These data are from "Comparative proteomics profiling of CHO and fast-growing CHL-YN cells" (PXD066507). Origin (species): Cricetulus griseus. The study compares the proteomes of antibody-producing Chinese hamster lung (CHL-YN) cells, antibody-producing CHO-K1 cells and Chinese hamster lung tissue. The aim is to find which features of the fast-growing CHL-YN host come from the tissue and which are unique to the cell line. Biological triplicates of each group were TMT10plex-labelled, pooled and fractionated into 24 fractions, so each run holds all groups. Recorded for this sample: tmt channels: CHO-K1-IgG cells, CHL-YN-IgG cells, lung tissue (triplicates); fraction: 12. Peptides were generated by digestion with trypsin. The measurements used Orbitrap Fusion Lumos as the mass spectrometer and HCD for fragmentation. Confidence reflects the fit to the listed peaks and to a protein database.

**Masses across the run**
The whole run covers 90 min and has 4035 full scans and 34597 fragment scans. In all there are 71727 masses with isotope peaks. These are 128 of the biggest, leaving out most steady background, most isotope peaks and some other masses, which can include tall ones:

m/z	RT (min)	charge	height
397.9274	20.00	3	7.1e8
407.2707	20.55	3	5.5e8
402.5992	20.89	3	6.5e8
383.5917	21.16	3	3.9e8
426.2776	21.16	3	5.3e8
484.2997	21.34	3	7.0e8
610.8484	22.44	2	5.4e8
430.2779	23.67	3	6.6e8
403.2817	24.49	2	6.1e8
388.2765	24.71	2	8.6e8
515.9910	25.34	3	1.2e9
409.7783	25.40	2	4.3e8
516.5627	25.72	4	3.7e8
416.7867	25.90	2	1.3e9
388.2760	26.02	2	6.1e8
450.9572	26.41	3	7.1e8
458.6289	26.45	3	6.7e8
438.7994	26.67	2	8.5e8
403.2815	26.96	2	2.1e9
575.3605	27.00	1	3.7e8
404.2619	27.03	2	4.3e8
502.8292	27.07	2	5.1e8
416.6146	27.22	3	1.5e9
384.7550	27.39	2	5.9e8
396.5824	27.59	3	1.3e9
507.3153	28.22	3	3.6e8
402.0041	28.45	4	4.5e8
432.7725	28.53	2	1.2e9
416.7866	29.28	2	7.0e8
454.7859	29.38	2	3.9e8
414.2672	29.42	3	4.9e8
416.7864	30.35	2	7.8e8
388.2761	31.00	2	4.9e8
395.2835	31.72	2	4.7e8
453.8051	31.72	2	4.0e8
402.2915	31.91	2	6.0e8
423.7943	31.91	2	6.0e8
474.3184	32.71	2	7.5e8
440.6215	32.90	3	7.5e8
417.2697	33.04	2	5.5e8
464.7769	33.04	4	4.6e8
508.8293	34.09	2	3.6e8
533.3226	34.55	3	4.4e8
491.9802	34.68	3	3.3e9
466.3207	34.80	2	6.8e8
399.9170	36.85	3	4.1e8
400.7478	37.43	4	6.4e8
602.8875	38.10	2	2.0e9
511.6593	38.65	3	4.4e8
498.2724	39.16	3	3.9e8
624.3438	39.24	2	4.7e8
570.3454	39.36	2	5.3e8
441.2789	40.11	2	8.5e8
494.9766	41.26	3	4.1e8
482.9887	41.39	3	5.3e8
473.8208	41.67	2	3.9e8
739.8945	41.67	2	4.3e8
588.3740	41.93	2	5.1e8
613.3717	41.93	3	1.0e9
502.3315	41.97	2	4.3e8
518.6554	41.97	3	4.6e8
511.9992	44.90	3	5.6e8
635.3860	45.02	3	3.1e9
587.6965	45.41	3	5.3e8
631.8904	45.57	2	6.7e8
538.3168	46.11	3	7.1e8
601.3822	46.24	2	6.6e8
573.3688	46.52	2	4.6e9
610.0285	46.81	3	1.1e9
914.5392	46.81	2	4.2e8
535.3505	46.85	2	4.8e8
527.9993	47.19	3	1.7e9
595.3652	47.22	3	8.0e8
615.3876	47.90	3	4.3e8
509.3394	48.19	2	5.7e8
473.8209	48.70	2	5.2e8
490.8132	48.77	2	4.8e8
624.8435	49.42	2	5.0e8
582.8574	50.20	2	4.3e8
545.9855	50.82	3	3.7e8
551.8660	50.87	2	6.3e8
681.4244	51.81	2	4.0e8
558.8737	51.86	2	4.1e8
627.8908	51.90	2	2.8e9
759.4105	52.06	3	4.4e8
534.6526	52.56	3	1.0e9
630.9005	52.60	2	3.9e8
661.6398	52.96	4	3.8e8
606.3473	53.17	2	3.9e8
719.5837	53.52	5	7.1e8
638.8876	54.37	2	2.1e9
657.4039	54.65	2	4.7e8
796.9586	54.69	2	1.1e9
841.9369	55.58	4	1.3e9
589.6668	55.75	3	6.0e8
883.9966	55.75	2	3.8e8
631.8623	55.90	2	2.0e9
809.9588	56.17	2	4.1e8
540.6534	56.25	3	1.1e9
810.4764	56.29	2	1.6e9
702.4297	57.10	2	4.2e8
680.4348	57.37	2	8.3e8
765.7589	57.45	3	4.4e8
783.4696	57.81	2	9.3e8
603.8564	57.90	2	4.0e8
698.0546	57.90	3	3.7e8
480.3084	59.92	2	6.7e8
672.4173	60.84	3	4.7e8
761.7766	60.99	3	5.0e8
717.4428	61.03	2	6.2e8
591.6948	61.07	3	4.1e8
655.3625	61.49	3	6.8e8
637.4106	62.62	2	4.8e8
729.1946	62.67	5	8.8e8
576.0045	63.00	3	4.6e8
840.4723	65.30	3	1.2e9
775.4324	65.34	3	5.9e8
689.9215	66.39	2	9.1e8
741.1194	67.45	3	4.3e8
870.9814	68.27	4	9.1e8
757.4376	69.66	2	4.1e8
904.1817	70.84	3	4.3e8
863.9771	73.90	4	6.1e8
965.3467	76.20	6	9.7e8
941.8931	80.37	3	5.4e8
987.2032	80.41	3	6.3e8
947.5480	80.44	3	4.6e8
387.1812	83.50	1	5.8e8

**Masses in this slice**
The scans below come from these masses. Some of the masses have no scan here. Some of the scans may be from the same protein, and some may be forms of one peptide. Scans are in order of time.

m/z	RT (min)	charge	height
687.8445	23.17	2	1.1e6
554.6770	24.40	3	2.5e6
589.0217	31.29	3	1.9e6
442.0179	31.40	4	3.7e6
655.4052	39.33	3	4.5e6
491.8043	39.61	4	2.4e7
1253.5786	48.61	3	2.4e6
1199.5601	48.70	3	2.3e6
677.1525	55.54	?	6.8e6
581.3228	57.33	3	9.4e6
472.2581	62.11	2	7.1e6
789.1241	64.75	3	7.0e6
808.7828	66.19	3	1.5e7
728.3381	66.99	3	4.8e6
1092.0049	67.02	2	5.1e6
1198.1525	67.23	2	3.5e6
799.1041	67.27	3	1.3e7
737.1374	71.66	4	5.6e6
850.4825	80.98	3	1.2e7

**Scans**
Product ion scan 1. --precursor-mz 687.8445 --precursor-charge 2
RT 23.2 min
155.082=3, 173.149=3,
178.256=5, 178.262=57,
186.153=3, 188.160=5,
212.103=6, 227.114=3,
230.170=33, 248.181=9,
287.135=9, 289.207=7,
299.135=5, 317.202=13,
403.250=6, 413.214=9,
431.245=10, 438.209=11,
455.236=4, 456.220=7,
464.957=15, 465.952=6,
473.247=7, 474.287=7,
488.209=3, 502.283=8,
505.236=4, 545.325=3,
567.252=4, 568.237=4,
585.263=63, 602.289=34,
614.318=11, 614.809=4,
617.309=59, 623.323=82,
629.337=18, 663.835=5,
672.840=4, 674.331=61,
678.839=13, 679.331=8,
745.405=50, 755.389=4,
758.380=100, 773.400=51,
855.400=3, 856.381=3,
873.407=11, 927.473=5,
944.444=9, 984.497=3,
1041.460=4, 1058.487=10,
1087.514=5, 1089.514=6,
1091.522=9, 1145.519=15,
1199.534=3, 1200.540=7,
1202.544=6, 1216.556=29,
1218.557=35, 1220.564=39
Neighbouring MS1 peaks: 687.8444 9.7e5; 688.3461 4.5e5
Peptide: [+229.1629]-SNADGVPGGSRE
Posterior probability: 99%
Source protein: Mitochondrial translation release factor in rescue (A0A8C2M365)
Assignments:
155.082=3 (internal-PG), 173.149=3 (n/a),
178.256=5 (n/a), 178.262=57 (n/a),
186.153=3 (n/a), 188.160=5 (n/a),
212.103=6 (internal-PGG), 227.114=3 (n/a),
230.170=33 (whole tag), 248.181=9 (n/a),
287.135=9 (y2-NH3+), 289.207=7 (a1+),
299.135=5 (internal-PGGS), 317.202=13 (b1+),
403.250=6 (a2+), 413.214=9 (n/a),
431.245=10 (b2+), 438.209=11 (n/a),
455.236=4 (internal-PGGSR), 456.220=7 (n/a),
464.957=15 (n/a), 465.952=6 (n/a),
473.247=7 (n/a), 474.287=7 (a3+),
488.209=3 (y5-NH3+), 502.283=8 (b3+),
505.236=4 (y5+), 545.325=3 (n/a),
567.252=4 (n/a), 568.237=4 (n/a),
585.263=63 (y6-NH3+), 602.289=34 (y6+),
614.318=11 (b11++), 614.809=4 (n/a),
617.309=59 (b4+), 623.323=82 (n/a),
629.337=18 (n/a), 663.835=5 (n/a),
672.840=4 (n/a), 674.331=61 (b5+),
678.839=13 (precursor-H2O++), 679.331=8 (precursor-NH3++),
745.405=50 (a6+), 755.389=4 (b6-H2O+),
758.380=100 (y8+), 773.400=51 (b6+),
855.400=3 (y9-H2O+), 856.381=3 (y9-NH3+),
873.407=11 (y9+), 927.473=5 (b8+),
944.444=9 (y10+), 984.497=3 (b9+),
1041.460=4 (y11-NH3+), 1058.487=10 (y11+),
1087.514=5 (n/a), 1089.514=6 (n/a),
1091.522=9 (n/a), 1145.519=15 (n/a),
1199.534=3 (n/a), 1200.540=7 (n/a),
1202.544=6 (n/a), 1216.556=29 (n/a),
1218.557=35 (n/a), 1220.564=39 (n/a)

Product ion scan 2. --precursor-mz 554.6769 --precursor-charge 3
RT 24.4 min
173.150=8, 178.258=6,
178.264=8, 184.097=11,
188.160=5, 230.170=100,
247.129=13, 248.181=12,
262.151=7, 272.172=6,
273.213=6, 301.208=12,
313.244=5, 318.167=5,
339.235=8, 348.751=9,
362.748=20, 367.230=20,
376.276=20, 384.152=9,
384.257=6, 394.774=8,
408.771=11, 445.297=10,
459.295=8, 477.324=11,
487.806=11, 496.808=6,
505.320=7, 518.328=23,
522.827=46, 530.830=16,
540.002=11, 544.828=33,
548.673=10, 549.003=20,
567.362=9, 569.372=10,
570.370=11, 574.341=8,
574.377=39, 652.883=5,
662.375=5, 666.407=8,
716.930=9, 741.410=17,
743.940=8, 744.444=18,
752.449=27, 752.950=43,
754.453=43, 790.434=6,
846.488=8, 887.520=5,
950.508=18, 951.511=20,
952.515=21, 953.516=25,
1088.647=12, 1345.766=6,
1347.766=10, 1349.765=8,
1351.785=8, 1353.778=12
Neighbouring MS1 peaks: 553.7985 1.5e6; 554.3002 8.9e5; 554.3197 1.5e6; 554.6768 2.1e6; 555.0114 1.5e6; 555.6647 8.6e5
Peptide: [+229.1629]-TK[+229.1629]QTGNPTK[+229.1629]
Posterior probability: 99%
Source protein: Prenylcysteine oxidase 1 (Pcyox1, G3HXK8)
Assignments:
173.150=8 (n/a), 178.258=6 (n/a),
178.264=8 (n/a), 184.097=11 (n/a),
188.160=5 (n/a), 230.170=100 (whole tag),
247.129=13 (n/a), 248.181=12 (n/a),
262.151=7 (n/a), 272.172=6 (n/a),
273.213=6 (n/a), 301.208=12 (n/a),
313.244=5 (n/a), 318.167=5 (n/a),
339.235=8 (n/a), 348.751=9 (n/a),
362.748=20 (n/a), 367.230=20 (n/a),
376.276=20 (y1+), 384.152=9 (n/a),
384.257=6 (n/a), 394.774=8 (n/a),
408.771=11 (b3++), 445.297=10 (n/a),
459.295=8 (b4++), 477.324=11 (y2+),
487.806=11 (b5++), 496.808=6 (n/a),
505.320=7 (n/a), 518.328=23 (n/a),
522.827=46 (n/a), 530.830=16 (n/a),
540.002=11 (n/a), 544.828=33 (b6++),
548.673=10 (precursor-H2O+++), 549.003=20 (precursor-NH3+++),
567.362=9 (n/a), 569.372=10 (n/a),
570.370=11 (n/a), 574.341=8 (n/a),
574.377=39 (y3+), 652.883=5 (n/a),
662.375=5 (n/a), 666.407=8 (y8++),
716.930=9 (n/a), 741.410=17 (n/a),
743.940=8 (n/a), 744.444=18 (n/a),
752.449=27 (n/a), 752.950=43 (n/a),
754.453=43 (n/a), 790.434=6 (n/a),
846.488=8 (y6+), 887.520=5 (n/a),
950.508=18 (n/a), 951.511=20 (n/a),
952.515=21 (n/a), 953.516=25 (n/a),
1088.647=12 (b6+), 1345.766=6 (n/a),
1347.766=10 (n/a), 1349.765=8 (n/a),
1351.785=8 (n/a), 1353.778=12 (n/a)

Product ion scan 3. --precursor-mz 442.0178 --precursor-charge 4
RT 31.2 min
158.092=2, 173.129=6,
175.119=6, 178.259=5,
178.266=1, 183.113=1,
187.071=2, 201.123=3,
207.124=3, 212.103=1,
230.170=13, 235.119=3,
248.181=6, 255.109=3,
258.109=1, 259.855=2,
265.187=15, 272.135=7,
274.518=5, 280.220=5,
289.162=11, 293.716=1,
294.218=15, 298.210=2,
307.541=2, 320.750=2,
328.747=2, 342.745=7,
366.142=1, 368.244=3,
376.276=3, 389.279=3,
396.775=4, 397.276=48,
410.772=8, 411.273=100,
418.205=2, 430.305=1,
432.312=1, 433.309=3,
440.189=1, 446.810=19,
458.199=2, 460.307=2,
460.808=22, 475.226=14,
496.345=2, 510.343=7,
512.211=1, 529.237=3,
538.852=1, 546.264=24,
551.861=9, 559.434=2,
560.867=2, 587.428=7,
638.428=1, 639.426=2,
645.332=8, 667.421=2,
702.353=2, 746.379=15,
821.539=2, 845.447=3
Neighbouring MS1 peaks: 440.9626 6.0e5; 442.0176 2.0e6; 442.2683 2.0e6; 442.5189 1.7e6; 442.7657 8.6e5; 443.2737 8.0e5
Peptide: [+229.1629]-K[+229.1629]PHVVTVAGENR
Posterior probability: 99%
Source protein: Transcription elongation factor SPT6 (Supt6h, G3IGH6)
Assignments:
158.092=2 (y1-NH3+), 173.129=6 (internal-VT-CO),
175.119=6 (y1+), 178.259=5 (n/a),
178.266=1 (n/a), 183.113=1 (internal-VT-H2O),
187.071=2 (internal-GE), 201.123=3 (internal-VT),
207.124=3 (internal-PH-CO), 212.103=1 (n/a),
230.170=13 (whole tag), 235.119=3 (internal-PH),
248.181=6 (n/a), 255.109=3 (n/a),
258.109=1 (internal-AGE), 259.855=2 (n/a),
265.187=15 (n/a), 272.135=7 (y2-NH3+),
274.518=5 (b3+++), 280.220=5 (n/a),
289.162=11 (y2+), 293.716=1 (n/a),
294.218=15 (b1++), 298.210=2 (n/a),
307.541=2 (b4+++), 320.750=2 (n/a),
328.747=2 (n/a), 342.745=7 (b2++),
366.142=1 (n/a), 368.244=3 (n/a),
376.276=3 (n/a), 389.279=3 (n/a),
396.775=4 (n/a), 397.276=48 (n/a),
410.772=8 (n/a), 411.273=100 (b3++),
418.205=2 (y3+), 430.305=1 (n/a),
432.312=1 (n/a), 433.309=3 (n/a),
440.189=1 (n/a), 446.810=19 (n/a),
458.199=2 (y4-NH3+), 460.307=2 (n/a),
460.808=22 (b4++), 475.226=14 (y4+),
496.345=2 (n/a), 510.343=7 (b5++),
512.211=1 (n/a), 529.237=3 (y5-NH3+),
538.852=1 (n/a), 546.264=24 (y5+),
551.861=9 (b6-H2O++), 559.434=2 (a1+),
560.867=2 (b6++), 587.428=7 (b1+),
638.428=1 (n/a), 639.426=2 (n/a),
645.332=8 (y6+), 667.421=2 (n/a),
702.353=2 (n/a), 746.379=15 (y7+),
821.539=2 (b3+), 845.447=3 (y8+)

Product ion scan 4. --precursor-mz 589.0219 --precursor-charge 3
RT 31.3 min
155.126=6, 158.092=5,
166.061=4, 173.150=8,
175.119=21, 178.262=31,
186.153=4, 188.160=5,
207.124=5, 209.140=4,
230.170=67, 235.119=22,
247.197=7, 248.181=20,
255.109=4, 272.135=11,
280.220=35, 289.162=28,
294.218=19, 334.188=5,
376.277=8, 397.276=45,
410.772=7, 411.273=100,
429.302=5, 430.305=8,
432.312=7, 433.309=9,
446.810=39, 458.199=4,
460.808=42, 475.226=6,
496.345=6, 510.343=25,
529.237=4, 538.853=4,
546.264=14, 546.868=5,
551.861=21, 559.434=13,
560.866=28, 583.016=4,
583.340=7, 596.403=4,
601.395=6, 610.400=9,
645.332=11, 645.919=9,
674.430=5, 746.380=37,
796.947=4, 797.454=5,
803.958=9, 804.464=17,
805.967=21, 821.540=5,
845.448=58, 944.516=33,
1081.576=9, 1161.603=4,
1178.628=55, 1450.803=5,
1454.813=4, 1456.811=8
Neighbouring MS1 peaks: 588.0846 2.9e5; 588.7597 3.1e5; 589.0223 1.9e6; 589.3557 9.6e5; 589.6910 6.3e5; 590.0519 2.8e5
Same neutral mass as scan 3, at another charge and at about the same time. Shared peaks include that scan's b6++, y1+, y2+, y4+, y5+, y6+, y7+ and y8+.
Peptide: [+229.1629]-K[+229.1629]PHVVTVAGENR
Posterior probability: 99%
Source protein: Transcription elongation factor SPT6 (Supt6h, G3IGH6)
Assignments:
155.126=6 (n/a), 158.092=5 (y1-NH3+),
166.061=4 (n/a), 173.150=8 (n/a),
175.119=21 (y1+), 178.262=31 (n/a),
186.153=4 (n/a), 188.160=5 (n/a),
207.124=5 (internal-PH-CO), 209.140=4 (n/a),
230.170=67 (whole tag), 235.119=22 (internal-PH),
247.197=7 (n/a), 248.181=20 (n/a),
255.109=4 (n/a), 272.135=11 (y2-NH3+),
280.220=35 (n/a), 289.162=28 (y2+),
294.218=19 (b1++), 334.188=5 (internal-PHV),
376.277=8 (n/a), 397.276=45 (n/a),
410.772=7 (n/a), 411.273=100 (b3++),
429.302=5 (n/a), 430.305=8 (n/a),
432.312=7 (n/a), 433.309=9 (n/a),
446.810=39 (n/a), 458.199=4 (y4-NH3+),
460.808=42 (b4++), 475.226=6 (y4+),
496.345=6 (n/a), 510.343=25 (b5++),
529.237=4 (y5-NH3+), 538.853=4 (n/a),
546.264=14 (y5+), 546.868=5 (n/a),
551.861=21 (b6-H2O++), 559.434=13 (a1+),
560.866=28 (b6++), 583.016=4 (precursor-H2O+++),
583.340=7 (precursor-NH3+++), 596.403=4 (n/a),
601.395=6 (b7-H2O++), 610.400=9 (b7++),
645.332=11 (y6+), 645.919=9 (b8++),
674.430=5 (b9++), 746.380=37 (y7+),
796.947=4 (n/a), 797.454=5 (n/a),
803.958=9 (n/a), 804.464=17 (n/a),
805.967=21 (n/a), 821.540=5 (b3+),
845.448=58 (y8+), 944.516=33 (y9+),
1081.576=9 (y10+), 1161.603=4 (y11-NH3+),
1178.628=55 (y11+), 1450.803=5 (n/a),
1454.813=4 (n/a), 1456.811=8 (n/a)

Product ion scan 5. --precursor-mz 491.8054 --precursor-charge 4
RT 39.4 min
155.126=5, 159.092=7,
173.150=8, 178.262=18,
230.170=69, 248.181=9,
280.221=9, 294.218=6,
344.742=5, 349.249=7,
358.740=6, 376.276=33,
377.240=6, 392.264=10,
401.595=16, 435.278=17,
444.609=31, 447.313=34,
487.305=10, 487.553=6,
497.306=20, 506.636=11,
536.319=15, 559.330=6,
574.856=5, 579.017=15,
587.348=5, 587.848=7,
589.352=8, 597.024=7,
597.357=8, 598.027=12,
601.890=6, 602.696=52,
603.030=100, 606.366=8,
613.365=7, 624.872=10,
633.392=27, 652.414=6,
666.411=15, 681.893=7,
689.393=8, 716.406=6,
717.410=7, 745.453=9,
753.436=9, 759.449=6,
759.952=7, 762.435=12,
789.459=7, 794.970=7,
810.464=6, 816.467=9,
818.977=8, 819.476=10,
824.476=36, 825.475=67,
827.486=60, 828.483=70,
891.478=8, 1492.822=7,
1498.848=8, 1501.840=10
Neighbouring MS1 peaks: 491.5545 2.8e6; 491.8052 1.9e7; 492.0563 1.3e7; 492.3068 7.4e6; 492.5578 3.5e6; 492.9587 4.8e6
Peptide: [+229.1629]-K[+229.1629]EK[+229.1629]EEWAK[+229.1629]
Posterior probability: 99%
Source protein: Cytochrome b-c1 complex subunit 7 (LOC100762374, A0A8C2MX17)
Assignments:
155.126=5 (n/a), 159.092=7 (imm W),
173.150=8 (n/a), 178.262=18 (n/a),
230.170=69 (whole tag), 248.181=9 (n/a),
280.221=9 (n/a), 294.218=6 (b1++),
344.742=5 (n/a), 349.249=7 (n/a),
358.740=6 (b2++), 376.276=33 (y1+),
377.240=6 (n/a), 392.264=10 (n/a),
401.595=16 (b4+++), 435.278=17 (n/a),
444.609=31 (b5+++), 447.313=34 (y2+),
487.305=10 (precursor-H2O++++), 487.553=6 (precursor-NH3++++),
497.306=20 (n/a), 506.636=11 (b6+++),
536.319=15 (n/a), 559.330=6 (n/a),
574.856=5 (n/a), 579.017=15 (n/a),
587.348=5 (n/a), 587.848=7 (n/a),
589.352=8 (n/a), 597.024=7 (n/a),
597.357=8 (n/a), 598.027=12 (n/a),
601.890=6 (b4++), 602.696=52 (n/a),
603.030=100 (n/a), 606.366=8 (n/a),
613.365=7 (n/a), 624.872=10 (y6++),
633.392=27 (y3+), 652.414=6 (n/a),
666.411=15 (b5++), 681.893=7 (n/a),
689.393=8 (y7++), 716.406=6 (n/a),
717.410=7 (n/a), 745.453=9 (n/a),
753.436=9 (n/a), 759.449=6 (b6++),
759.952=7 (b6++ iso1), 762.435=12 (y4+),
789.459=7 (n/a), 794.970=7 (b7++),
810.464=6 (n/a), 816.467=9 (n/a),
818.977=8 (n/a), 819.476=10 (n/a),
824.476=36 (n/a), 825.475=67 (n/a),
827.486=60 (n/a), 828.483=70 (n/a),
891.478=8 (y5+), 1492.822=7 (n/a),
1498.848=8 (n/a), 1501.840=10 (n/a)

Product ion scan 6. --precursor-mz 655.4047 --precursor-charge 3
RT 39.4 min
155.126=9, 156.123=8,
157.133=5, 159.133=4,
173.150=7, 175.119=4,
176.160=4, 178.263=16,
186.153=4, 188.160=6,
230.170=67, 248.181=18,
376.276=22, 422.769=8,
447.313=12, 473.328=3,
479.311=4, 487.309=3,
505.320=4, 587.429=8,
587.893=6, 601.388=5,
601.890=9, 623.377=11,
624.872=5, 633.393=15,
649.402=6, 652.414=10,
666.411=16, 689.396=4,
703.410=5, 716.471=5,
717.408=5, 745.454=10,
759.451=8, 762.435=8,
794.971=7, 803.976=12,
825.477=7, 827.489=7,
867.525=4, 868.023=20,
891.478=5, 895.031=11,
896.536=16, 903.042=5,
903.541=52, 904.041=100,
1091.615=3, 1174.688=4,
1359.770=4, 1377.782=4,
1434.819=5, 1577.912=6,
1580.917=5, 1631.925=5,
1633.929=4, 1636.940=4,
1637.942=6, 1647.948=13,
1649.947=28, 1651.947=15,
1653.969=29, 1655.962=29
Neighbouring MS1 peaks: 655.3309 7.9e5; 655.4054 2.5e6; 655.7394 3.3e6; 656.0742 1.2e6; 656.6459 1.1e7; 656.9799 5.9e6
Same neutral mass as scan 5, in a different charge state and at about the same time. The peaks in common include scan 5's b7++, y1+, y2+, y3+, y4+, y5+, y6++ and y7++.
Peptide: [+229.1629]-K[+229.1629]EK[+229.1629]EEWAK[+229.1629]
Posterior probability: 99%
Source protein: Cytochrome b-c1 complex subunit 7 (LOC100762374, A0A8C2MX17)
Assignments:
155.126=9 (n/a), 156.123=8 (n/a),
157.133=5 (n/a), 159.133=4 (n/a),
173.150=7 (n/a), 175.119=4 (n/a),
176.160=4 (n/a), 178.263=16 (n/a),
186.153=4 (n/a), 188.160=6 (n/a),
230.170=67 (whole tag), 248.181=18 (n/a),
376.276=22 (y1+), 422.769=8 (n/a),
447.313=12 (y2+), 473.328=3 (n/a),
479.311=4 (n/a), 487.309=3 (n/a),
505.320=4 (n/a), 587.429=8 (b1+),
587.893=6 (n/a), 601.388=5 (n/a),
601.890=9 (b4++), 623.377=11 (n/a),
624.872=5 (y6++), 633.393=15 (y3+),
649.402=6 (precursor-H2O+++), 652.414=10 (n/a),
666.411=16 (b5++), 689.396=4 (y7++),
703.410=5 (n/a), 716.471=5 (b2+),
717.408=5 (n/a), 745.454=10 (n/a),
759.451=8 (b6++), 762.435=8 (y4+),
794.971=7 (b7++), 803.976=12 (n/a),
825.477=7 (n/a), 827.489=7 (n/a),
867.525=4 (n/a), 868.023=20 (n/a),
891.478=5 (y5+), 895.031=11 (n/a),
896.536=16 (n/a), 903.042=5 (n/a),
903.541=52 (n/a), 904.041=100 (n/a),
1091.615=3 (n/a), 1174.688=4 (n/a),
1359.770=4 (y7-H2O+), 1377.782=4 (y7+),
1434.819=5 (n/a), 1577.912=6 (n/a),
1580.917=5 (n/a), 1631.925=5 (n/a),
1633.929=4 (n/a), 1636.940=4 (n/a),
1637.942=6 (n/a), 1647.948=13 (n/a),
1649.947=28 (n/a), 1651.947=15 (n/a),
1653.969=29 (n/a), 1655.962=29 (n/a)

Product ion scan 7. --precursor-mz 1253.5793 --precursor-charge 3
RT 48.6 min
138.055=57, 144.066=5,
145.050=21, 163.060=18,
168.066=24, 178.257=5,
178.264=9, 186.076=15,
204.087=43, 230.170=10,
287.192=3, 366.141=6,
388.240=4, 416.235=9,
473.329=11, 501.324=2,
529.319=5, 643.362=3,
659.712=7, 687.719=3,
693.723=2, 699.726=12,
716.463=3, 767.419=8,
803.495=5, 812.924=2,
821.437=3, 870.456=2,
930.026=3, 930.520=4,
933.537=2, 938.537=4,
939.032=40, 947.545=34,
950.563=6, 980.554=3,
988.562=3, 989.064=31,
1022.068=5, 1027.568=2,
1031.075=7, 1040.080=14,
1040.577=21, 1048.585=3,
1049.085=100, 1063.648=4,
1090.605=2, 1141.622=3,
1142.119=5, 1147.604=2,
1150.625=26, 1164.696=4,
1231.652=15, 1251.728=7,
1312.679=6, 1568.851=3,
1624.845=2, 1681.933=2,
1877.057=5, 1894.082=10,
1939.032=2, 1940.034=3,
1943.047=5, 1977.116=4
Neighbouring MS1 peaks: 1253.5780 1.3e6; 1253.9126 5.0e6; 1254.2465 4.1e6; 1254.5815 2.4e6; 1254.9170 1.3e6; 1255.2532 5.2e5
Peptide: [+229.1629]-GELN[+1864.6342]STLFSSRPK[+229.1629]
Posterior probability: 90%
Source protein: Prenylcysteine oxidase 1 (Pcyox1, G3HXK8)
Assignments:
138.055=57 (HexNAc fragment), 144.066=5 (HexNAc fragment),
145.050=21 (n/a), 163.060=18 (n/a),
168.066=24 (HexNAc-2H2O), 178.257=5 (n/a),
178.264=9 (n/a), 186.076=15 (HexNAc-H2O),
204.087=43 (HexNAc), 230.170=10 (whole tag),
287.192=3 (b1+), 366.141=6 (HexHexNAc),
388.240=4 (a2+), 416.235=9 (b2+),
473.329=11 (y2+), 501.324=2 (a3+),
529.319=5 (b3+), 643.362=3 (b4+),
659.712=7 (n/a), 687.719=3 (n/a),
693.723=2 (n/a), 699.726=12 (Y1+++),
716.463=3 (y4+), 767.419=8 (Y2+++),
803.495=5 (y5+), 812.924=2 (n/a),
821.437=3 (Y3+++), 870.456=2 (n/a),
930.026=3 (n/a), 930.520=4 (n/a),
933.537=2 (y6-NH3+), 938.537=4 (n/a),
939.032=40 (n/a), 947.545=34 (Y0++),
950.563=6 (y6+), 980.554=3 (n/a),
988.562=3 (n/a), 989.064=31 (n/a),
1022.068=5 (n/a), 1027.568=2 (n/a),
1031.075=7 (n/a), 1040.080=14 (n/a),
1040.577=21 (n/a), 1048.585=3 (n/a),
1049.085=100 (Y1++), 1063.648=4 (y7+),
1090.605=2 (n/a), 1141.622=3 (n/a),
1142.119=5 (n/a), 1147.604=2 (n/a),
1150.625=26 (Y2++), 1164.696=4 (y8+),
1231.652=15 (Y3++), 1251.728=7 (y9+),
1312.679=6 (Y4++), 1568.851=3 (n/a),
1624.845=2 (n/a), 1681.933=2 (n/a),
1877.057=5 (n/a), 1894.082=10 (Y0+),
1939.032=2 (n/a), 1940.034=3 (n/a),
1943.047=5 (n/a), 1977.116=4 (n/a)

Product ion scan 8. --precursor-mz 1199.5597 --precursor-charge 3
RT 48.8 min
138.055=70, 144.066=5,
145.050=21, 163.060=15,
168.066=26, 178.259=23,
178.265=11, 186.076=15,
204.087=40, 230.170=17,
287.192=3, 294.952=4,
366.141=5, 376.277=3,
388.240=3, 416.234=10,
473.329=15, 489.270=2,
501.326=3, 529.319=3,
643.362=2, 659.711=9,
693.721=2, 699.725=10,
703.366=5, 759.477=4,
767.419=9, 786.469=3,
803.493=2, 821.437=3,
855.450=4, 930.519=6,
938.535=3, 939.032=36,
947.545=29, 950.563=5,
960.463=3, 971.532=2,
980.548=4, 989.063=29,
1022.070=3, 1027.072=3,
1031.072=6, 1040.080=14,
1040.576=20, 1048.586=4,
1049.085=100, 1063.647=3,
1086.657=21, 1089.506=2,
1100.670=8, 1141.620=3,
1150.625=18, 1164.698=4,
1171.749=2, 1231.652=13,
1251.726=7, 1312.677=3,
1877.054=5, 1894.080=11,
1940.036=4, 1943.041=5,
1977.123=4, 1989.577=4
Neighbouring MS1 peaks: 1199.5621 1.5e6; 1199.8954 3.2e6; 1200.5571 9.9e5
Peptide: [+229.1629]-GELN[+1702.5813]STLFSSRPK[+229.1629]
Posterior probability: 90%
Source protein: Prenylcysteine oxidase 1 (Pcyox1, G3HXK8)
Assignments:
138.055=70 (HexNAc fragment), 144.066=5 (HexNAc fragment),
145.050=21 (n/a), 163.060=15 (n/a),
168.066=26 (HexNAc-2H2O), 178.259=23 (n/a),
178.265=11 (n/a), 186.076=15 (HexNAc-H2O),
204.087=40 (HexNAc), 230.170=17 (whole tag),
287.192=3 (b1+), 294.952=4 (n/a),
366.141=5 (HexHexNAc), 376.277=3 (y1+),
388.240=3 (a2+), 416.234=10 (b2+),
473.329=15 (y2+), 489.270=2 (n/a),
501.326=3 (a3+), 529.319=3 (b3+),
643.362=2 (b4+), 659.711=9 (n/a),
693.721=2 (n/a), 699.725=10 (Y1+++),
703.366=5 (n/a), 759.477=4 (n/a),
767.419=9 (Y2+++), 786.469=3 (y5-NH3+),
803.493=2 (y5+), 821.437=3 (Y3+++),
855.450=4 (n/a), 930.519=6 (n/a),
938.535=3 (n/a), 939.032=36 (n/a),
947.545=29 (Y0++), 950.563=5 (y6+),
960.463=3 (n/a), 971.532=2 (n/a),
980.548=4 (n/a), 989.063=29 (n/a),
1022.070=3 (n/a), 1027.072=3 (n/a),
1031.072=6 (n/a), 1040.080=14 (n/a),
1040.576=20 (n/a), 1048.586=4 (n/a),
1049.085=100 (Y1++), 1063.647=3 (y7+),
1086.657=21 (n/a), 1089.506=2 (n/a),
1100.670=8 (n/a), 1141.620=3 (n/a),
1150.625=18 (Y2++), 1164.698=4 (y8+),
1171.749=2 (n/a), 1231.652=13 (Y3++),
1251.726=7 (y9+), 1312.677=3 (Y4++),
1877.054=5 (n/a), 1894.080=11 (Y0+),
1940.036=4 (n/a), 1943.041=5 (n/a),
1977.123=4 (n/a), 1989.577=4 (n/a)

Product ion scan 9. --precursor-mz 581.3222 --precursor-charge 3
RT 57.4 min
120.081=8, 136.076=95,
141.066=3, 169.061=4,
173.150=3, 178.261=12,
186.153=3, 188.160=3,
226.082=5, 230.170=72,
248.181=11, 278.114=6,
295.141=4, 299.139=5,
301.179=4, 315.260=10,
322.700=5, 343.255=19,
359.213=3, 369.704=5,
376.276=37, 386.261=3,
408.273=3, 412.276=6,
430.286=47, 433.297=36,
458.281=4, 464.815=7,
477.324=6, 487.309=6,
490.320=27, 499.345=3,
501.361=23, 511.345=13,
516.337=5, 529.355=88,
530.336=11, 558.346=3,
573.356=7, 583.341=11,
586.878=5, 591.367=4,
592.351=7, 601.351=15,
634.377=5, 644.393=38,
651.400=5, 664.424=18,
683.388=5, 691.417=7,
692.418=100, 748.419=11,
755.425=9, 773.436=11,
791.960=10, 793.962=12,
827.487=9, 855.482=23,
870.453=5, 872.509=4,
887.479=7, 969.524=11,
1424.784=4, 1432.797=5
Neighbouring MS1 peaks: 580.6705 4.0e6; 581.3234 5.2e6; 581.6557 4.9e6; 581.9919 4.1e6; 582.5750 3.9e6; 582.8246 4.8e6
Peptide: [+229.1629]-QASRSISEPPRER
Posterior probability: 30%
Source protein: Regulating synaptic membrane exocytosis 1 (Rims1, A0A8C2MPP4), if the peptide is right
Assignments:
120.081=8 (n/a), 136.076=95 (n/a),
141.066=3 (n/a), 169.061=4 (n/a),
173.150=3 (n/a), 178.261=12 (n/a),
186.153=3 (n/a), 188.160=3 (n/a),
226.082=5 (n/a), 230.170=72 (whole tag),
248.181=11 (n/a), 278.114=6 (n/a),
295.141=4 (n/a), 299.139=5 (n/a),
301.179=4 (n/a), 315.260=10 (n/a),
322.700=5 (n/a), 343.255=19 (n/a),
359.213=3 (n/a), 369.704=5 (n/a),
376.276=37 (n/a), 386.261=3 (n/a),
408.273=3 (n/a), 412.276=6 (n/a),
430.286=47 (n/a), 433.297=36 (n/a),
458.281=4 (n/a), 464.815=7 (n/a),
477.324=6 (n/a), 487.309=6 (n/a),
490.320=27 (n/a), 499.345=3 (n/a),
501.361=23 (n/a), 511.345=13 (n/a),
516.337=5 (n/a), 529.355=88 (n/a),
530.336=11 (n/a), 558.346=3 (n/a),
573.356=7 (n/a), 583.341=11 (n/a),
586.878=5 (n/a), 591.367=4 (n/a),
592.351=7 (n/a), 601.351=15 (n/a),
634.377=5 (n/a), 644.393=38 (n/a),
651.400=5 (n/a), 664.424=18 (n/a),
683.388=5 (n/a), 691.417=7 (n/a),
692.418=100 (n/a), 748.419=11 (n/a),
755.425=9 (n/a), 773.436=11 (n/a),
791.960=10 (n/a), 793.962=12 (n/a),
827.487=9 (n/a), 855.482=23 (b6-NH3+),
870.453=5 (y7+), 872.509=4 (b6+),
887.479=7 (n/a), 969.524=11 (n/a),
1424.784=4 (n/a), 1432.797=5 (n/a)

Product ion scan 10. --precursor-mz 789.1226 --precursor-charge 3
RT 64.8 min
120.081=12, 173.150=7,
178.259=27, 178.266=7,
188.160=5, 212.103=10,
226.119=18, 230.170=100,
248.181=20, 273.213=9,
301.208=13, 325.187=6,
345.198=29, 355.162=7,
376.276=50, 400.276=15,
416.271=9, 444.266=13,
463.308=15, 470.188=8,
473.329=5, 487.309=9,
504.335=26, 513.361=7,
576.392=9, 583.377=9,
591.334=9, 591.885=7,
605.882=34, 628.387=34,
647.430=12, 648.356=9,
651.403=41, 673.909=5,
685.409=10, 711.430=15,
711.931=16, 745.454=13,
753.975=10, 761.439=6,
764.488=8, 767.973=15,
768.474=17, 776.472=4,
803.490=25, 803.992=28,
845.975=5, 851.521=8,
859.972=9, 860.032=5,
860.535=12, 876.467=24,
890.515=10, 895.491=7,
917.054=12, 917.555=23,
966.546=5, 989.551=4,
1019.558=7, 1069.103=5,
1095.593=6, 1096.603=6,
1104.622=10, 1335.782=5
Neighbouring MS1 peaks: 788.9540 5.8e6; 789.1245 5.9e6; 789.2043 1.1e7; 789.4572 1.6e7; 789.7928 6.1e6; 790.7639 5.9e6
Peptide: [+229.1629]-DVFGLDLK[+229.1629]ENEALSK[+229.1629]
Posterior probability: 99%
Source protein: ATP-dependent RNA helicase (Ddx10, G3HFP5)
Assignments:
120.081=12 (imm F), 173.150=7 (n/a),
178.259=27 (n/a), 178.266=7 (n/a),
188.160=5 (n/a), 212.103=10 (n/a),
226.119=18 (n/a), 230.170=100 (whole tag),
248.181=20 (n/a), 273.213=9 (n/a),
301.208=13 (n/a), 325.187=6 (n/a),
345.198=29 (b1+), 355.162=7 (n/a),
376.276=50 (y1+), 400.276=15 (n/a),
416.271=9 (a2+), 444.266=13 (b2+),
463.308=15 (y2+), 470.188=8 (n/a),
473.329=5 (n/a), 487.309=9 (n/a),
504.335=26 (n/a), 513.361=7 (n/a),
576.392=9 (y3+), 583.377=9 (n/a),
591.334=9 (b3+), 591.885=7 (n/a),
605.882=34 (n/a), 628.387=34 (n/a),
647.430=12 (y4+), 648.356=9 (b4+),
651.403=41 (n/a), 673.909=5 (b8++),
685.409=10 (n/a), 711.430=15 (n/a),
711.931=16 (n/a), 745.454=13 (y9++),
753.975=10 (n/a), 761.439=6 (b5+),
764.488=8 (n/a), 767.973=15 (n/a),
768.474=17 (n/a), 776.472=4 (y5+),
803.490=25 (n/a), 803.992=28 (n/a),
845.975=5 (n/a), 851.521=8 (n/a),
859.972=9 (b11++), 860.032=5 (n/a),
860.535=12 (n/a), 876.467=24 (b6+),
890.515=10 (y6+), 895.491=7 (b12++),
917.054=12 (n/a), 917.555=23 (n/a),
966.546=5 (n/a), 989.551=4 (b7+),
1019.558=7 (y7+), 1069.103=5 (n/a),
1095.593=6 (n/a), 1096.603=6 (n/a),
1104.622=10 (n/a), 1335.782=5 (n/a)
Likely also present: [+229.1629]-AVLDGPAK[+229.1629]PNLALNPQEDSLFQK[+229.1629], 4+, precursor 788.95. Ions: 400.276 b2+, 504.335 y2+, 513.361 b3+, 628.387 b4+, 651.403 y3+, 685.409 b5+, 764.488 y4+, 851.521 y5+, 966.546 y6+, 1095.593 y7+

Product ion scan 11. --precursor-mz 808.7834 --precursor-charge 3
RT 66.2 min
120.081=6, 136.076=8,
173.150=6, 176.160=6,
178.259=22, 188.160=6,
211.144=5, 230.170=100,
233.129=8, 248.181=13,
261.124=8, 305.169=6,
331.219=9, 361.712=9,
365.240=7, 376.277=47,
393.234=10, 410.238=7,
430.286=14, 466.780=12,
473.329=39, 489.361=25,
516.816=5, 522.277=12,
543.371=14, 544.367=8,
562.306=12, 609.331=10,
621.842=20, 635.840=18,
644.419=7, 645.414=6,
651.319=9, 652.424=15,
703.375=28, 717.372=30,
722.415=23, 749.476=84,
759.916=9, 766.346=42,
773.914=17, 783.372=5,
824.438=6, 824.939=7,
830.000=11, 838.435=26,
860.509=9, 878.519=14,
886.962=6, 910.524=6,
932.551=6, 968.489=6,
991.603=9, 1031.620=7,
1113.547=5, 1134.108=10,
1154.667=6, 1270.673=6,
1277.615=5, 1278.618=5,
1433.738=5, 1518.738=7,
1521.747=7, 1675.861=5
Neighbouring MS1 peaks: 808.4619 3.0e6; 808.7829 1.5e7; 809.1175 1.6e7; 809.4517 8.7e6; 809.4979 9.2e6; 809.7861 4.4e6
Peptide: [+229.1629]-YEEDK[+229.1629]FYLEPYLK[+229.1629]
Posterior probability: 99%
Source protein: Cytochrome b-c1 complex subunit 7 (LOC100762374, A0A8C2MX17)
Assignments:
120.081=6 (imm F), 136.076=8 (imm Y),
173.150=6 (n/a), 176.160=6 (n/a),
178.259=22 (n/a), 188.160=6 (n/a),
211.144=5 (n/a), 230.170=100 (whole tag),
233.129=8 (internal-PY-CO), 248.181=13 (n/a),
261.124=8 (internal-PY), 305.169=6 (n/a),
331.219=9 (n/a), 361.712=9 (n/a),
365.240=7 (a1+), 376.277=47 (y1+),
393.234=10 (b1+), 410.238=7 (n/a),
430.286=14 (n/a), 466.780=12 (n/a),
473.329=39 (n/a), 489.361=25 (y2+),
516.816=5 (n/a), 522.277=12 (b2+),
543.371=14 (n/a), 544.367=8 (n/a),
562.306=12 (b5++), 609.331=10 (n/a),
621.842=20 (n/a), 635.840=18 (b6++),
644.419=7 (n/a), 645.414=6 (n/a),
651.319=9 (b3+), 652.424=15 (y3+),
703.375=28 (n/a), 717.372=30 (b7++),
722.415=23 (n/a), 749.476=84 (y4+),
759.916=9 (n/a), 766.346=42 (b4+),
773.914=17 (b8++), 783.372=5 (n/a),
824.438=6 (n/a), 824.939=7 (n/a),
830.000=11 (y9++), 838.435=26 (b9++),
860.509=9 (y5-H2O+), 878.519=14 (y5+),
886.962=6 (b10++), 910.524=6 (n/a),
932.551=6 (n/a), 968.489=6 (b11++),
991.603=9 (y6+), 1031.620=7 (n/a),
1113.547=5 (n/a), 1134.108=10 (n/a),
1154.667=6 (y7+), 1270.673=6 (b6+),
1277.615=5 (n/a), 1278.618=5 (n/a),
1433.738=5 (b7+), 1518.738=7 (n/a),
1521.747=7 (n/a), 1675.861=5 (b9+)

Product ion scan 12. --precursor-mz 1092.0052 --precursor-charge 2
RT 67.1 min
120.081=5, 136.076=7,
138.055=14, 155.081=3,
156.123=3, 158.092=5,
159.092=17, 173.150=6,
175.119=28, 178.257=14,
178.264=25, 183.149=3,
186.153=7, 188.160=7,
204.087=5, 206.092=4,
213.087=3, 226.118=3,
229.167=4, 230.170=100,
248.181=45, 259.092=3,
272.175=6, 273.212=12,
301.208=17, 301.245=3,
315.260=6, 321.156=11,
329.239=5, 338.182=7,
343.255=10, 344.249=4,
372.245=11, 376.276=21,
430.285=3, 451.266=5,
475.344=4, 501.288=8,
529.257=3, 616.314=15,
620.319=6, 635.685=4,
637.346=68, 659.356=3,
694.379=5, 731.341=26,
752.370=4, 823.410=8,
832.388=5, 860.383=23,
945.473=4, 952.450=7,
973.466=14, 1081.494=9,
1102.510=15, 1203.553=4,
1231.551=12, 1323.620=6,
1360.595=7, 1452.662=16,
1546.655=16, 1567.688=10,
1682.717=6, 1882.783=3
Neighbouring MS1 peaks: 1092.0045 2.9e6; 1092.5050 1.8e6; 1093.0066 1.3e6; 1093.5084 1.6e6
Peptide: [+229.1629]-AAEDDELEEEADWIYR
Posterior probability: 99%
Source protein: Transcription elongation factor SPT6 (Supt6h, G3IGH6)
Assignments:
120.081=5 (n/a), 136.076=7 (imm Y),
138.055=14 (n/a), 155.081=3 (n/a),
156.123=3 (n/a), 158.092=5 (y1-NH3+),
159.092=17 (imm W), 173.150=6 (n/a),
175.119=28 (y1+), 178.257=14 (n/a),
178.264=25 (n/a), 183.149=3 (n/a),
186.153=7 (n/a), 188.160=7 (n/a),
204.087=5 (n/a), 206.092=4 (n/a),
213.087=3 (n/a), 226.118=3 (n/a),
229.167=4 (n/a), 230.170=100 (whole tag),
248.181=45 (n/a), 259.092=3 (internal-EE),
272.175=6 (n/a), 273.212=12 (a1+),
301.208=17 (b1+), 301.245=3 (n/a),
315.260=6 (n/a), 321.156=11 (y2-NH3+),
329.239=5 (n/a), 338.182=7 (y2+),
343.255=10 (n/a), 344.249=4 (a2+),
372.245=11 (b2+), 376.276=21 (n/a),
430.285=3 (n/a), 451.266=5 (y3+),
475.344=4 (n/a), 501.288=8 (b3+),
529.257=3 (n/a), 616.314=15 (b4+),
620.319=6 (y4-NH3+), 635.685=4 (n/a),
637.346=68 (y4+), 659.356=3 (n/a),
694.379=5 (n/a), 731.341=26 (b5+),
752.370=4 (y5+), 823.410=8 (y6+),
832.388=5 (a6+), 860.383=23 (b6+),
945.473=4 (a7+), 952.450=7 (y7+),
973.466=14 (b7+), 1081.494=9 (y8+),
1102.510=15 (b8+), 1203.553=4 (a9+),
1231.551=12 (b9+), 1323.620=6 (y10+),
1360.595=7 (b10+), 1452.662=16 (y11+),
1546.655=16 (b12+), 1567.688=10 (y12+),
1682.717=6 (y13+), 1882.783=3 (y15+)

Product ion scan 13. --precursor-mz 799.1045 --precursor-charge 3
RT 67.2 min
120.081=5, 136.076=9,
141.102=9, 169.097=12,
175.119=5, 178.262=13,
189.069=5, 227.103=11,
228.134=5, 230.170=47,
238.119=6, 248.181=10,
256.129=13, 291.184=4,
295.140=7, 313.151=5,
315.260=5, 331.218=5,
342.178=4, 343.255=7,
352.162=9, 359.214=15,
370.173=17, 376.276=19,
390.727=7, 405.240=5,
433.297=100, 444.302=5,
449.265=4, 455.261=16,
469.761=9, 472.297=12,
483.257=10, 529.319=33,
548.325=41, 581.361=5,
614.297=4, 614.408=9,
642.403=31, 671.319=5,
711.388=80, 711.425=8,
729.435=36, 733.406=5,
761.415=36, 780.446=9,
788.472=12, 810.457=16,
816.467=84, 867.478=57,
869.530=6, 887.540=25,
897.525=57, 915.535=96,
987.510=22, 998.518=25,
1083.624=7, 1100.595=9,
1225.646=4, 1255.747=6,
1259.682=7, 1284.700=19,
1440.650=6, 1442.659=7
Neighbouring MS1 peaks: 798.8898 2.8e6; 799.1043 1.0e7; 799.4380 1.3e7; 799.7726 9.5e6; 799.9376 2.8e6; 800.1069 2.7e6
Peptide: [+229.1629]-ELGLSSVPASGGLMGVYDGK[+229.1629]
Posterior probability: 99%
Source protein: Prenylcysteine oxidase 1 (Pcyox1, G3HXK8)
Assignments:
120.081=5 (n/a), 136.076=9 (imm Y),
141.102=9 (internal-PA-CO), 169.097=12 (internal-PA),
175.119=5 (n/a), 178.262=13 (n/a),
189.069=5 (internal-MG), 227.103=11 (n/a),
228.134=5 (internal-GGL), 230.170=47 (whole tag),
238.119=6 (internal-PAS-H2O), 248.181=10 (n/a),
256.129=13 (internal-PAS), 291.184=4 (n/a),
295.140=7 (n/a), 313.151=5 (internal-PASG),
315.260=5 (n/a), 331.218=5 (a1+),
342.178=4 (n/a), 343.255=7 (n/a),
352.162=9 (n/a), 359.214=15 (b1+),
370.173=17 (internal-PASGG), 376.276=19 (y1+),
390.727=7 (n/a), 405.240=5 (n/a),
433.297=100 (y2+), 444.302=5 (a2+),
449.265=4 (n/a), 455.261=16 (n/a),
469.761=9 (n/a), 472.297=12 (b2+),
483.257=10 (internal-PASGGL), 529.319=33 (b3+),
548.325=41 (y3+), 581.361=5 (n/a),
614.297=4 (n/a), 614.408=9 (a4+),
642.403=31 (b4+), 671.319=5 (n/a),
711.388=80 (y4+), 711.425=8 (b5-H2O+),
729.435=36 (b5+), 733.406=5 (n/a),
761.415=36 (n/a), 780.446=9 (n/a),
788.472=12 (a6+), 810.457=16 (y5+),
816.467=84 (b6+), 867.478=57 (y6+),
869.530=6 (n/a), 887.540=25 (a7+),
897.525=57 (b7-H2O+), 915.535=96 (b7+),
987.510=22 (n/a), 998.518=25 (y7+),
1083.624=7 (b9+), 1100.595=9 (n/a),
1225.646=4 (y10+), 1255.747=6 (n/a),
1259.682=7 (n/a), 1284.700=19 (b12+),
1440.650=6 (n/a), 1442.659=7 (n/a)

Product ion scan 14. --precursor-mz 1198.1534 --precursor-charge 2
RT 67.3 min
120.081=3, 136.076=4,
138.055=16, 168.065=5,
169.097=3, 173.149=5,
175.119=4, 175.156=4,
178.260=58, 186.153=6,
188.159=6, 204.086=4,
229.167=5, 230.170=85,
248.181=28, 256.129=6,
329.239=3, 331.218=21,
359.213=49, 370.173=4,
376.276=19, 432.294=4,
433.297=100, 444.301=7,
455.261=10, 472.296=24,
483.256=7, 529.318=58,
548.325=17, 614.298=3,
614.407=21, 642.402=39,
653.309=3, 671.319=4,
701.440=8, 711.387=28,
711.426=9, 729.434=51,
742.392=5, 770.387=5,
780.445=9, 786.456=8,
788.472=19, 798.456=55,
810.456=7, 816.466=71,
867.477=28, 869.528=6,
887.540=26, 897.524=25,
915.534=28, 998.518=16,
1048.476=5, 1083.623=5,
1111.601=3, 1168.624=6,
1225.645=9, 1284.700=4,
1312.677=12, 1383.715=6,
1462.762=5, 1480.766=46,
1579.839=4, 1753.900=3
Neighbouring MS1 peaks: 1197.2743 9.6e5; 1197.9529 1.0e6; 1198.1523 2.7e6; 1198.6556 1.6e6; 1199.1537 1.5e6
Same neutral mass as scan 13, at another charge and at about the same time. Recurring here: scan 13's y1+, y2+, y3+, y4+, y5+, y6+, y7+ and y10+.
Peptide: [+229.1629]-ELGLSSVPASGGLMGVYDGK[+229.1629]
Posterior probability: 99%
Source protein: Prenylcysteine oxidase 1 (Pcyox1, G3HXK8)
Assignments:
120.081=3 (n/a), 136.076=4 (imm Y),
138.055=16 (n/a), 168.065=5 (n/a),
169.097=3 (internal-PA), 173.149=5 (n/a),
175.119=4 (n/a), 175.156=4 (n/a),
178.260=58 (n/a), 186.153=6 (n/a),
188.159=6 (n/a), 204.086=4 (n/a),
229.167=5 (n/a), 230.170=85 (whole tag),
248.181=28 (n/a), 256.129=6 (internal-PAS),
329.239=3 (n/a), 331.218=21 (a1+),
359.213=49 (b1+), 370.173=4 (internal-PASGG),
376.276=19 (y1+), 432.294=4 (n/a),
433.297=100 (y2+), 444.301=7 (a2+),
455.261=10 (n/a), 472.296=24 (b2+),
483.256=7 (internal-PASGGL), 529.318=58 (b3+),
548.325=17 (y3+), 614.298=3 (n/a),
614.407=21 (a4+), 642.402=39 (b4+),
653.309=3 (n/a), 671.319=4 (n/a),
701.440=8 (a5+), 711.387=28 (y4+),
711.426=9 (b5-H2O+), 729.434=51 (b5+),
742.392=5 (n/a), 770.387=5 (n/a),
780.445=9 (n/a), 786.456=8 (n/a),
788.472=19 (a6+), 798.456=55 (b6-H2O+),
810.456=7 (y5+), 816.466=71 (b6+),
867.477=28 (y6+), 869.528=6 (n/a),
887.540=26 (a7+), 897.524=25 (b7-H2O+),
915.534=28 (b7+), 998.518=16 (y7+),
1048.476=5 (n/a), 1083.623=5 (b9+),
1111.601=3 (y8+), 1168.624=6 (y9+),
1225.645=9 (y10+), 1284.700=4 (b12+),
1312.677=12 (y11+), 1383.715=6 (y12+),
1462.762=5 (y13-H2O+), 1480.766=46 (y13+),
1579.839=4 (y14+), 1753.900=3 (y16+)

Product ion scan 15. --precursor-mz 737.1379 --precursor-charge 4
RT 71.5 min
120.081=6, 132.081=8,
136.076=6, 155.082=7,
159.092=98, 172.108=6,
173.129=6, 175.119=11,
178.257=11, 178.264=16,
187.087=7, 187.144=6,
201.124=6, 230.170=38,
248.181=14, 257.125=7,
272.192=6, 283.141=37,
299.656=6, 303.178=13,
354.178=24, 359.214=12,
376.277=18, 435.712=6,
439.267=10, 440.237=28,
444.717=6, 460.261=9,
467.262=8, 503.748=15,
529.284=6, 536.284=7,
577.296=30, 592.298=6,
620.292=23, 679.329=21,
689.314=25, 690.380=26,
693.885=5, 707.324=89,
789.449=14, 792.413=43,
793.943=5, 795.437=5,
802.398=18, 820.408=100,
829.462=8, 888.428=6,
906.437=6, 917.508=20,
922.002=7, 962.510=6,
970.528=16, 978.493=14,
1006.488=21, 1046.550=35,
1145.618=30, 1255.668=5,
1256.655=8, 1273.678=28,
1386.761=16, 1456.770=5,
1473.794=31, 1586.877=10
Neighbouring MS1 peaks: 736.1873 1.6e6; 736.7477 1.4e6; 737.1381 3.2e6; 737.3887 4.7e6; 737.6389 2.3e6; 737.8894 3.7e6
Peptide: [+229.1629]-ETC[+57.0215]SLWPGQALSLQVEQVLHHQR
Posterior probability: 99%
Source protein: Spermidine synthase (Srm, A0A8C2M5T6)
Assignments:
120.081=6 (n/a), 132.081=8 (n/a),
136.076=6 (n/a), 155.082=7 (internal-PG),
159.092=98 (imm W), 172.108=6 (n/a),
173.129=6 (internal-SL-CO), 175.119=11 (y1+),
178.257=11 (n/a), 178.264=16 (n/a),
187.087=7 (n/a), 187.144=6 (n/a),
201.124=6 (internal-SL), 230.170=38 (whole tag),
248.181=14 (n/a), 257.125=7 (internal-GQA),
272.192=6 (n/a), 283.141=37 (internal-PGQ),
299.656=6 (n/a), 303.178=13 (y2+),
354.178=24 (internal-PGQA), 359.214=12 (b1+),
376.277=18 (n/a), 435.712=6 (n/a),
439.267=10 (n/a), 440.237=28 (y3+),
444.717=6 (n/a), 460.261=9 (b2+),
467.262=8 (internal-PGQAL), 503.748=15 (n/a),
529.284=6 (n/a), 536.284=7 (n/a),
577.296=30 (y4+), 592.298=6 (a3+),
620.292=23 (b3+), 679.329=21 (a4+),
689.314=25 (b4-H2O+), 690.380=26 (y5+),
693.885=5 (y11++), 707.324=89 (b4+),
789.449=14 (y6+), 792.413=43 (a5+),
793.943=5 (y13++), 795.437=5 (n/a),
802.398=18 (b5-H2O+), 820.408=100 (b5+),
829.462=8 (y14++), 888.428=6 (n/a),
906.437=6 (n/a), 917.508=20 (y7+),
922.002=7 (y16++), 962.510=6 (n/a),
970.528=16 (y17++), 978.493=14 (a6+),
1006.488=21 (b6+), 1046.550=35 (y8+),
1145.618=30 (y9+), 1255.668=5 (y10-H2O+),
1256.655=8 (y10-NH3+), 1273.678=28 (y10+),
1386.761=16 (y11+), 1456.770=5 (y12-NH3+),
1473.794=31 (y12+), 1586.877=10 (y13+)

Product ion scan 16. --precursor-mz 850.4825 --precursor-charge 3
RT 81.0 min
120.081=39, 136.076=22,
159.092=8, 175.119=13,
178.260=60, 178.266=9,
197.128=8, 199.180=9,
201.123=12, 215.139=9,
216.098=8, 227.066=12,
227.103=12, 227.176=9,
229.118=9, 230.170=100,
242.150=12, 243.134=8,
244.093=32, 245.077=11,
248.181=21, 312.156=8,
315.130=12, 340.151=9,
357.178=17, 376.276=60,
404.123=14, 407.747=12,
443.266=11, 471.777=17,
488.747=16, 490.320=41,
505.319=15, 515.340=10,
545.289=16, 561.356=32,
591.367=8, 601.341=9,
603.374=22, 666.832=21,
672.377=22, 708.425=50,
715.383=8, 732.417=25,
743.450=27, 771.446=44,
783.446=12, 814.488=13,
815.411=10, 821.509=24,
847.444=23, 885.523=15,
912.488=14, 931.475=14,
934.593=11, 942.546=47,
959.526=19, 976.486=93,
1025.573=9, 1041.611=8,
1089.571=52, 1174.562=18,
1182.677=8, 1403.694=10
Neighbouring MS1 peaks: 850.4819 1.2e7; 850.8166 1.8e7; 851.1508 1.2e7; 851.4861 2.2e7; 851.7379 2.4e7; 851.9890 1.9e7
Peptide: [+229.1629]-M[+15.9949]LLEDELQDAVLLLFANK[+229.1629]
Posterior probability: 99%
Source protein: ADP-ribosylation factor (Arf4, G3GUS2)
Assignments:
120.081=39 (imm F), 136.076=22 (n/a),
159.092=8 (n/a), 175.119=13 (n/a),
178.260=60 (n/a), 178.266=9 (n/a),
197.128=8 (n/a), 199.180=9 (n/a),
201.123=12 (n/a), 215.139=9 (n/a),
216.098=8 (n/a), 227.066=12 (n/a),
227.103=12 (n/a), 227.176=9 (n/a),
229.118=9 (n/a), 230.170=100 (whole tag),
242.150=12 (n/a), 243.134=8 (n/a),
244.093=32 (n/a), 245.077=11 (n/a),
248.181=21 (n/a), 312.156=8 (n/a),
315.130=12 (internal-QDA), 340.151=9 (n/a),
357.178=17 (internal-LQD), 376.276=60 (y1+),
404.123=14 (n/a), 407.747=12 (n/a),
443.266=11 (n/a), 471.777=17 (n/a),
488.747=16 (n/a), 490.320=41 (y2+),
505.319=15 (n/a), 515.340=10 (n/a),
545.289=16 (n/a), 561.356=32 (y3+),
591.367=8 (n/a), 601.341=9 (n/a),
603.374=22 (b3+), 666.832=21 (n/a),
672.377=22 (n/a), 708.425=50 (y4+),
715.383=8 (n/a), 732.417=25 (b4+),
743.450=27 (n/a), 771.446=44 (n/a),
783.446=12 (b5-CH4SO+), 814.488=13 (n/a),
815.411=10 (n/a), 821.509=24 (y5+),
847.444=23 (b5+), 885.523=15 (n/a),
912.488=14 (b6-CH4SO+), 931.475=14 (n/a),
934.593=11 (y6+), 942.546=47 (n/a),
959.526=19 (n/a), 976.486=93 (b6+),
1025.573=9 (b7-CH4SO+), 1041.611=8 (n/a),
1089.571=52 (b7+), 1174.562=18 (n/a),
1182.677=8 (n/a), 1403.694=10 (b10+)

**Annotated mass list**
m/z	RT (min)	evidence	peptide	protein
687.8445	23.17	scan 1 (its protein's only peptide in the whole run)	[+229.1629]-SNADGVPGGSRE	Mitochondrial translation release factor in rescue (A0A8C2M365) (rests on one peptide)
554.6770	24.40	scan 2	[+229.1629]-TK[+229.1629]QTGNPTK[+229.1629]	Pcyox1
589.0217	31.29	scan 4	[+229.1629]-K[+229.1629]PHVVTVAGENR	Supt6h
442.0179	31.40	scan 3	[+229.1629]-K[+229.1629]PHVVTVAGENR	Supt6h
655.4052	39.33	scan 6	[+229.1629]-K[+229.1629]EK[+229.1629]EEWAK[+229.1629]	Cytochrome b-c1 complex subunit 7 (A0A8C2MX17)
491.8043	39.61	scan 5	[+229.1629]-K[+229.1629]EK[+229.1629]EEWAK[+229.1629]	Cytochrome b-c1 complex subunit 7 (A0A8C2MX17)
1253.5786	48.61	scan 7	[+229.1629]-GELN[+1864.6342]STLFSSRPK[+229.1629]	Pcyox1
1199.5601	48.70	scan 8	[+229.1629]-GELN[+1702.5813]STLFSSRPK[+229.1629]	Pcyox1
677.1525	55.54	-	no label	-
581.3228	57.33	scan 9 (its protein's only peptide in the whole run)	[+229.1629]-QASRSISEPPRER (only a guess)	Rims1, if the peptide is right (rests on one peptide)
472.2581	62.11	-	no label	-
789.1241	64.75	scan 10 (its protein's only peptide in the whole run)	[+229.1629]-DVFGLDLK[+229.1629]ENEALSK[+229.1629]	Ddx10 (rests on one peptide)
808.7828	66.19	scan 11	[+229.1629]-YEEDK[+229.1629]FYLEPYLK[+229.1629]	Cytochrome b-c1 complex subunit 7 (A0A8C2MX17)
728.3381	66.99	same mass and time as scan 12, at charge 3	[+229.1629]-AAEDDELEEEADWIYR	Supt6h
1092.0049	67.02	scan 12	[+229.1629]-AAEDDELEEEADWIYR	Supt6h
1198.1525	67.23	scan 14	[+229.1629]-ELGLSSVPASGGLMGVYDGK[+229.1629]	Pcyox1
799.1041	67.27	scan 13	[+229.1629]-ELGLSSVPASGGLMGVYDGK[+229.1629]	Pcyox1
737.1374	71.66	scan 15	[+229.1629]-ETC[+57.0215]SLWPGQALSLQVEQVLHHQR	Srm
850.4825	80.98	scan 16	[+229.1629]-M[+15.9949]LLEDELQDAVLLLFANK[+229.1629]	Arf4

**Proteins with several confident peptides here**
- Scans 2, 7, 8, 13 and 14: 3 peptides of Prenylcysteine oxidase 1 (Pcyox1, G3HXK8). These scans cover residues 105-124, 283-291 and 350-362 of its 505 residues.
- Scans 3, 4 and 12: 2 peptides of Transcription elongation factor SPT6 (Supt6h, G3IGH6). These scans cover residues 306-321 and 843-854 of its 1725 residues.
- Scans 5, 6 and 11: 2 peptides of Cytochrome b-c1 complex subunit 7 (LOC100762374, A0A8C2MX17). These scans cover residues 84-96 and 103-110 of its 111 residues.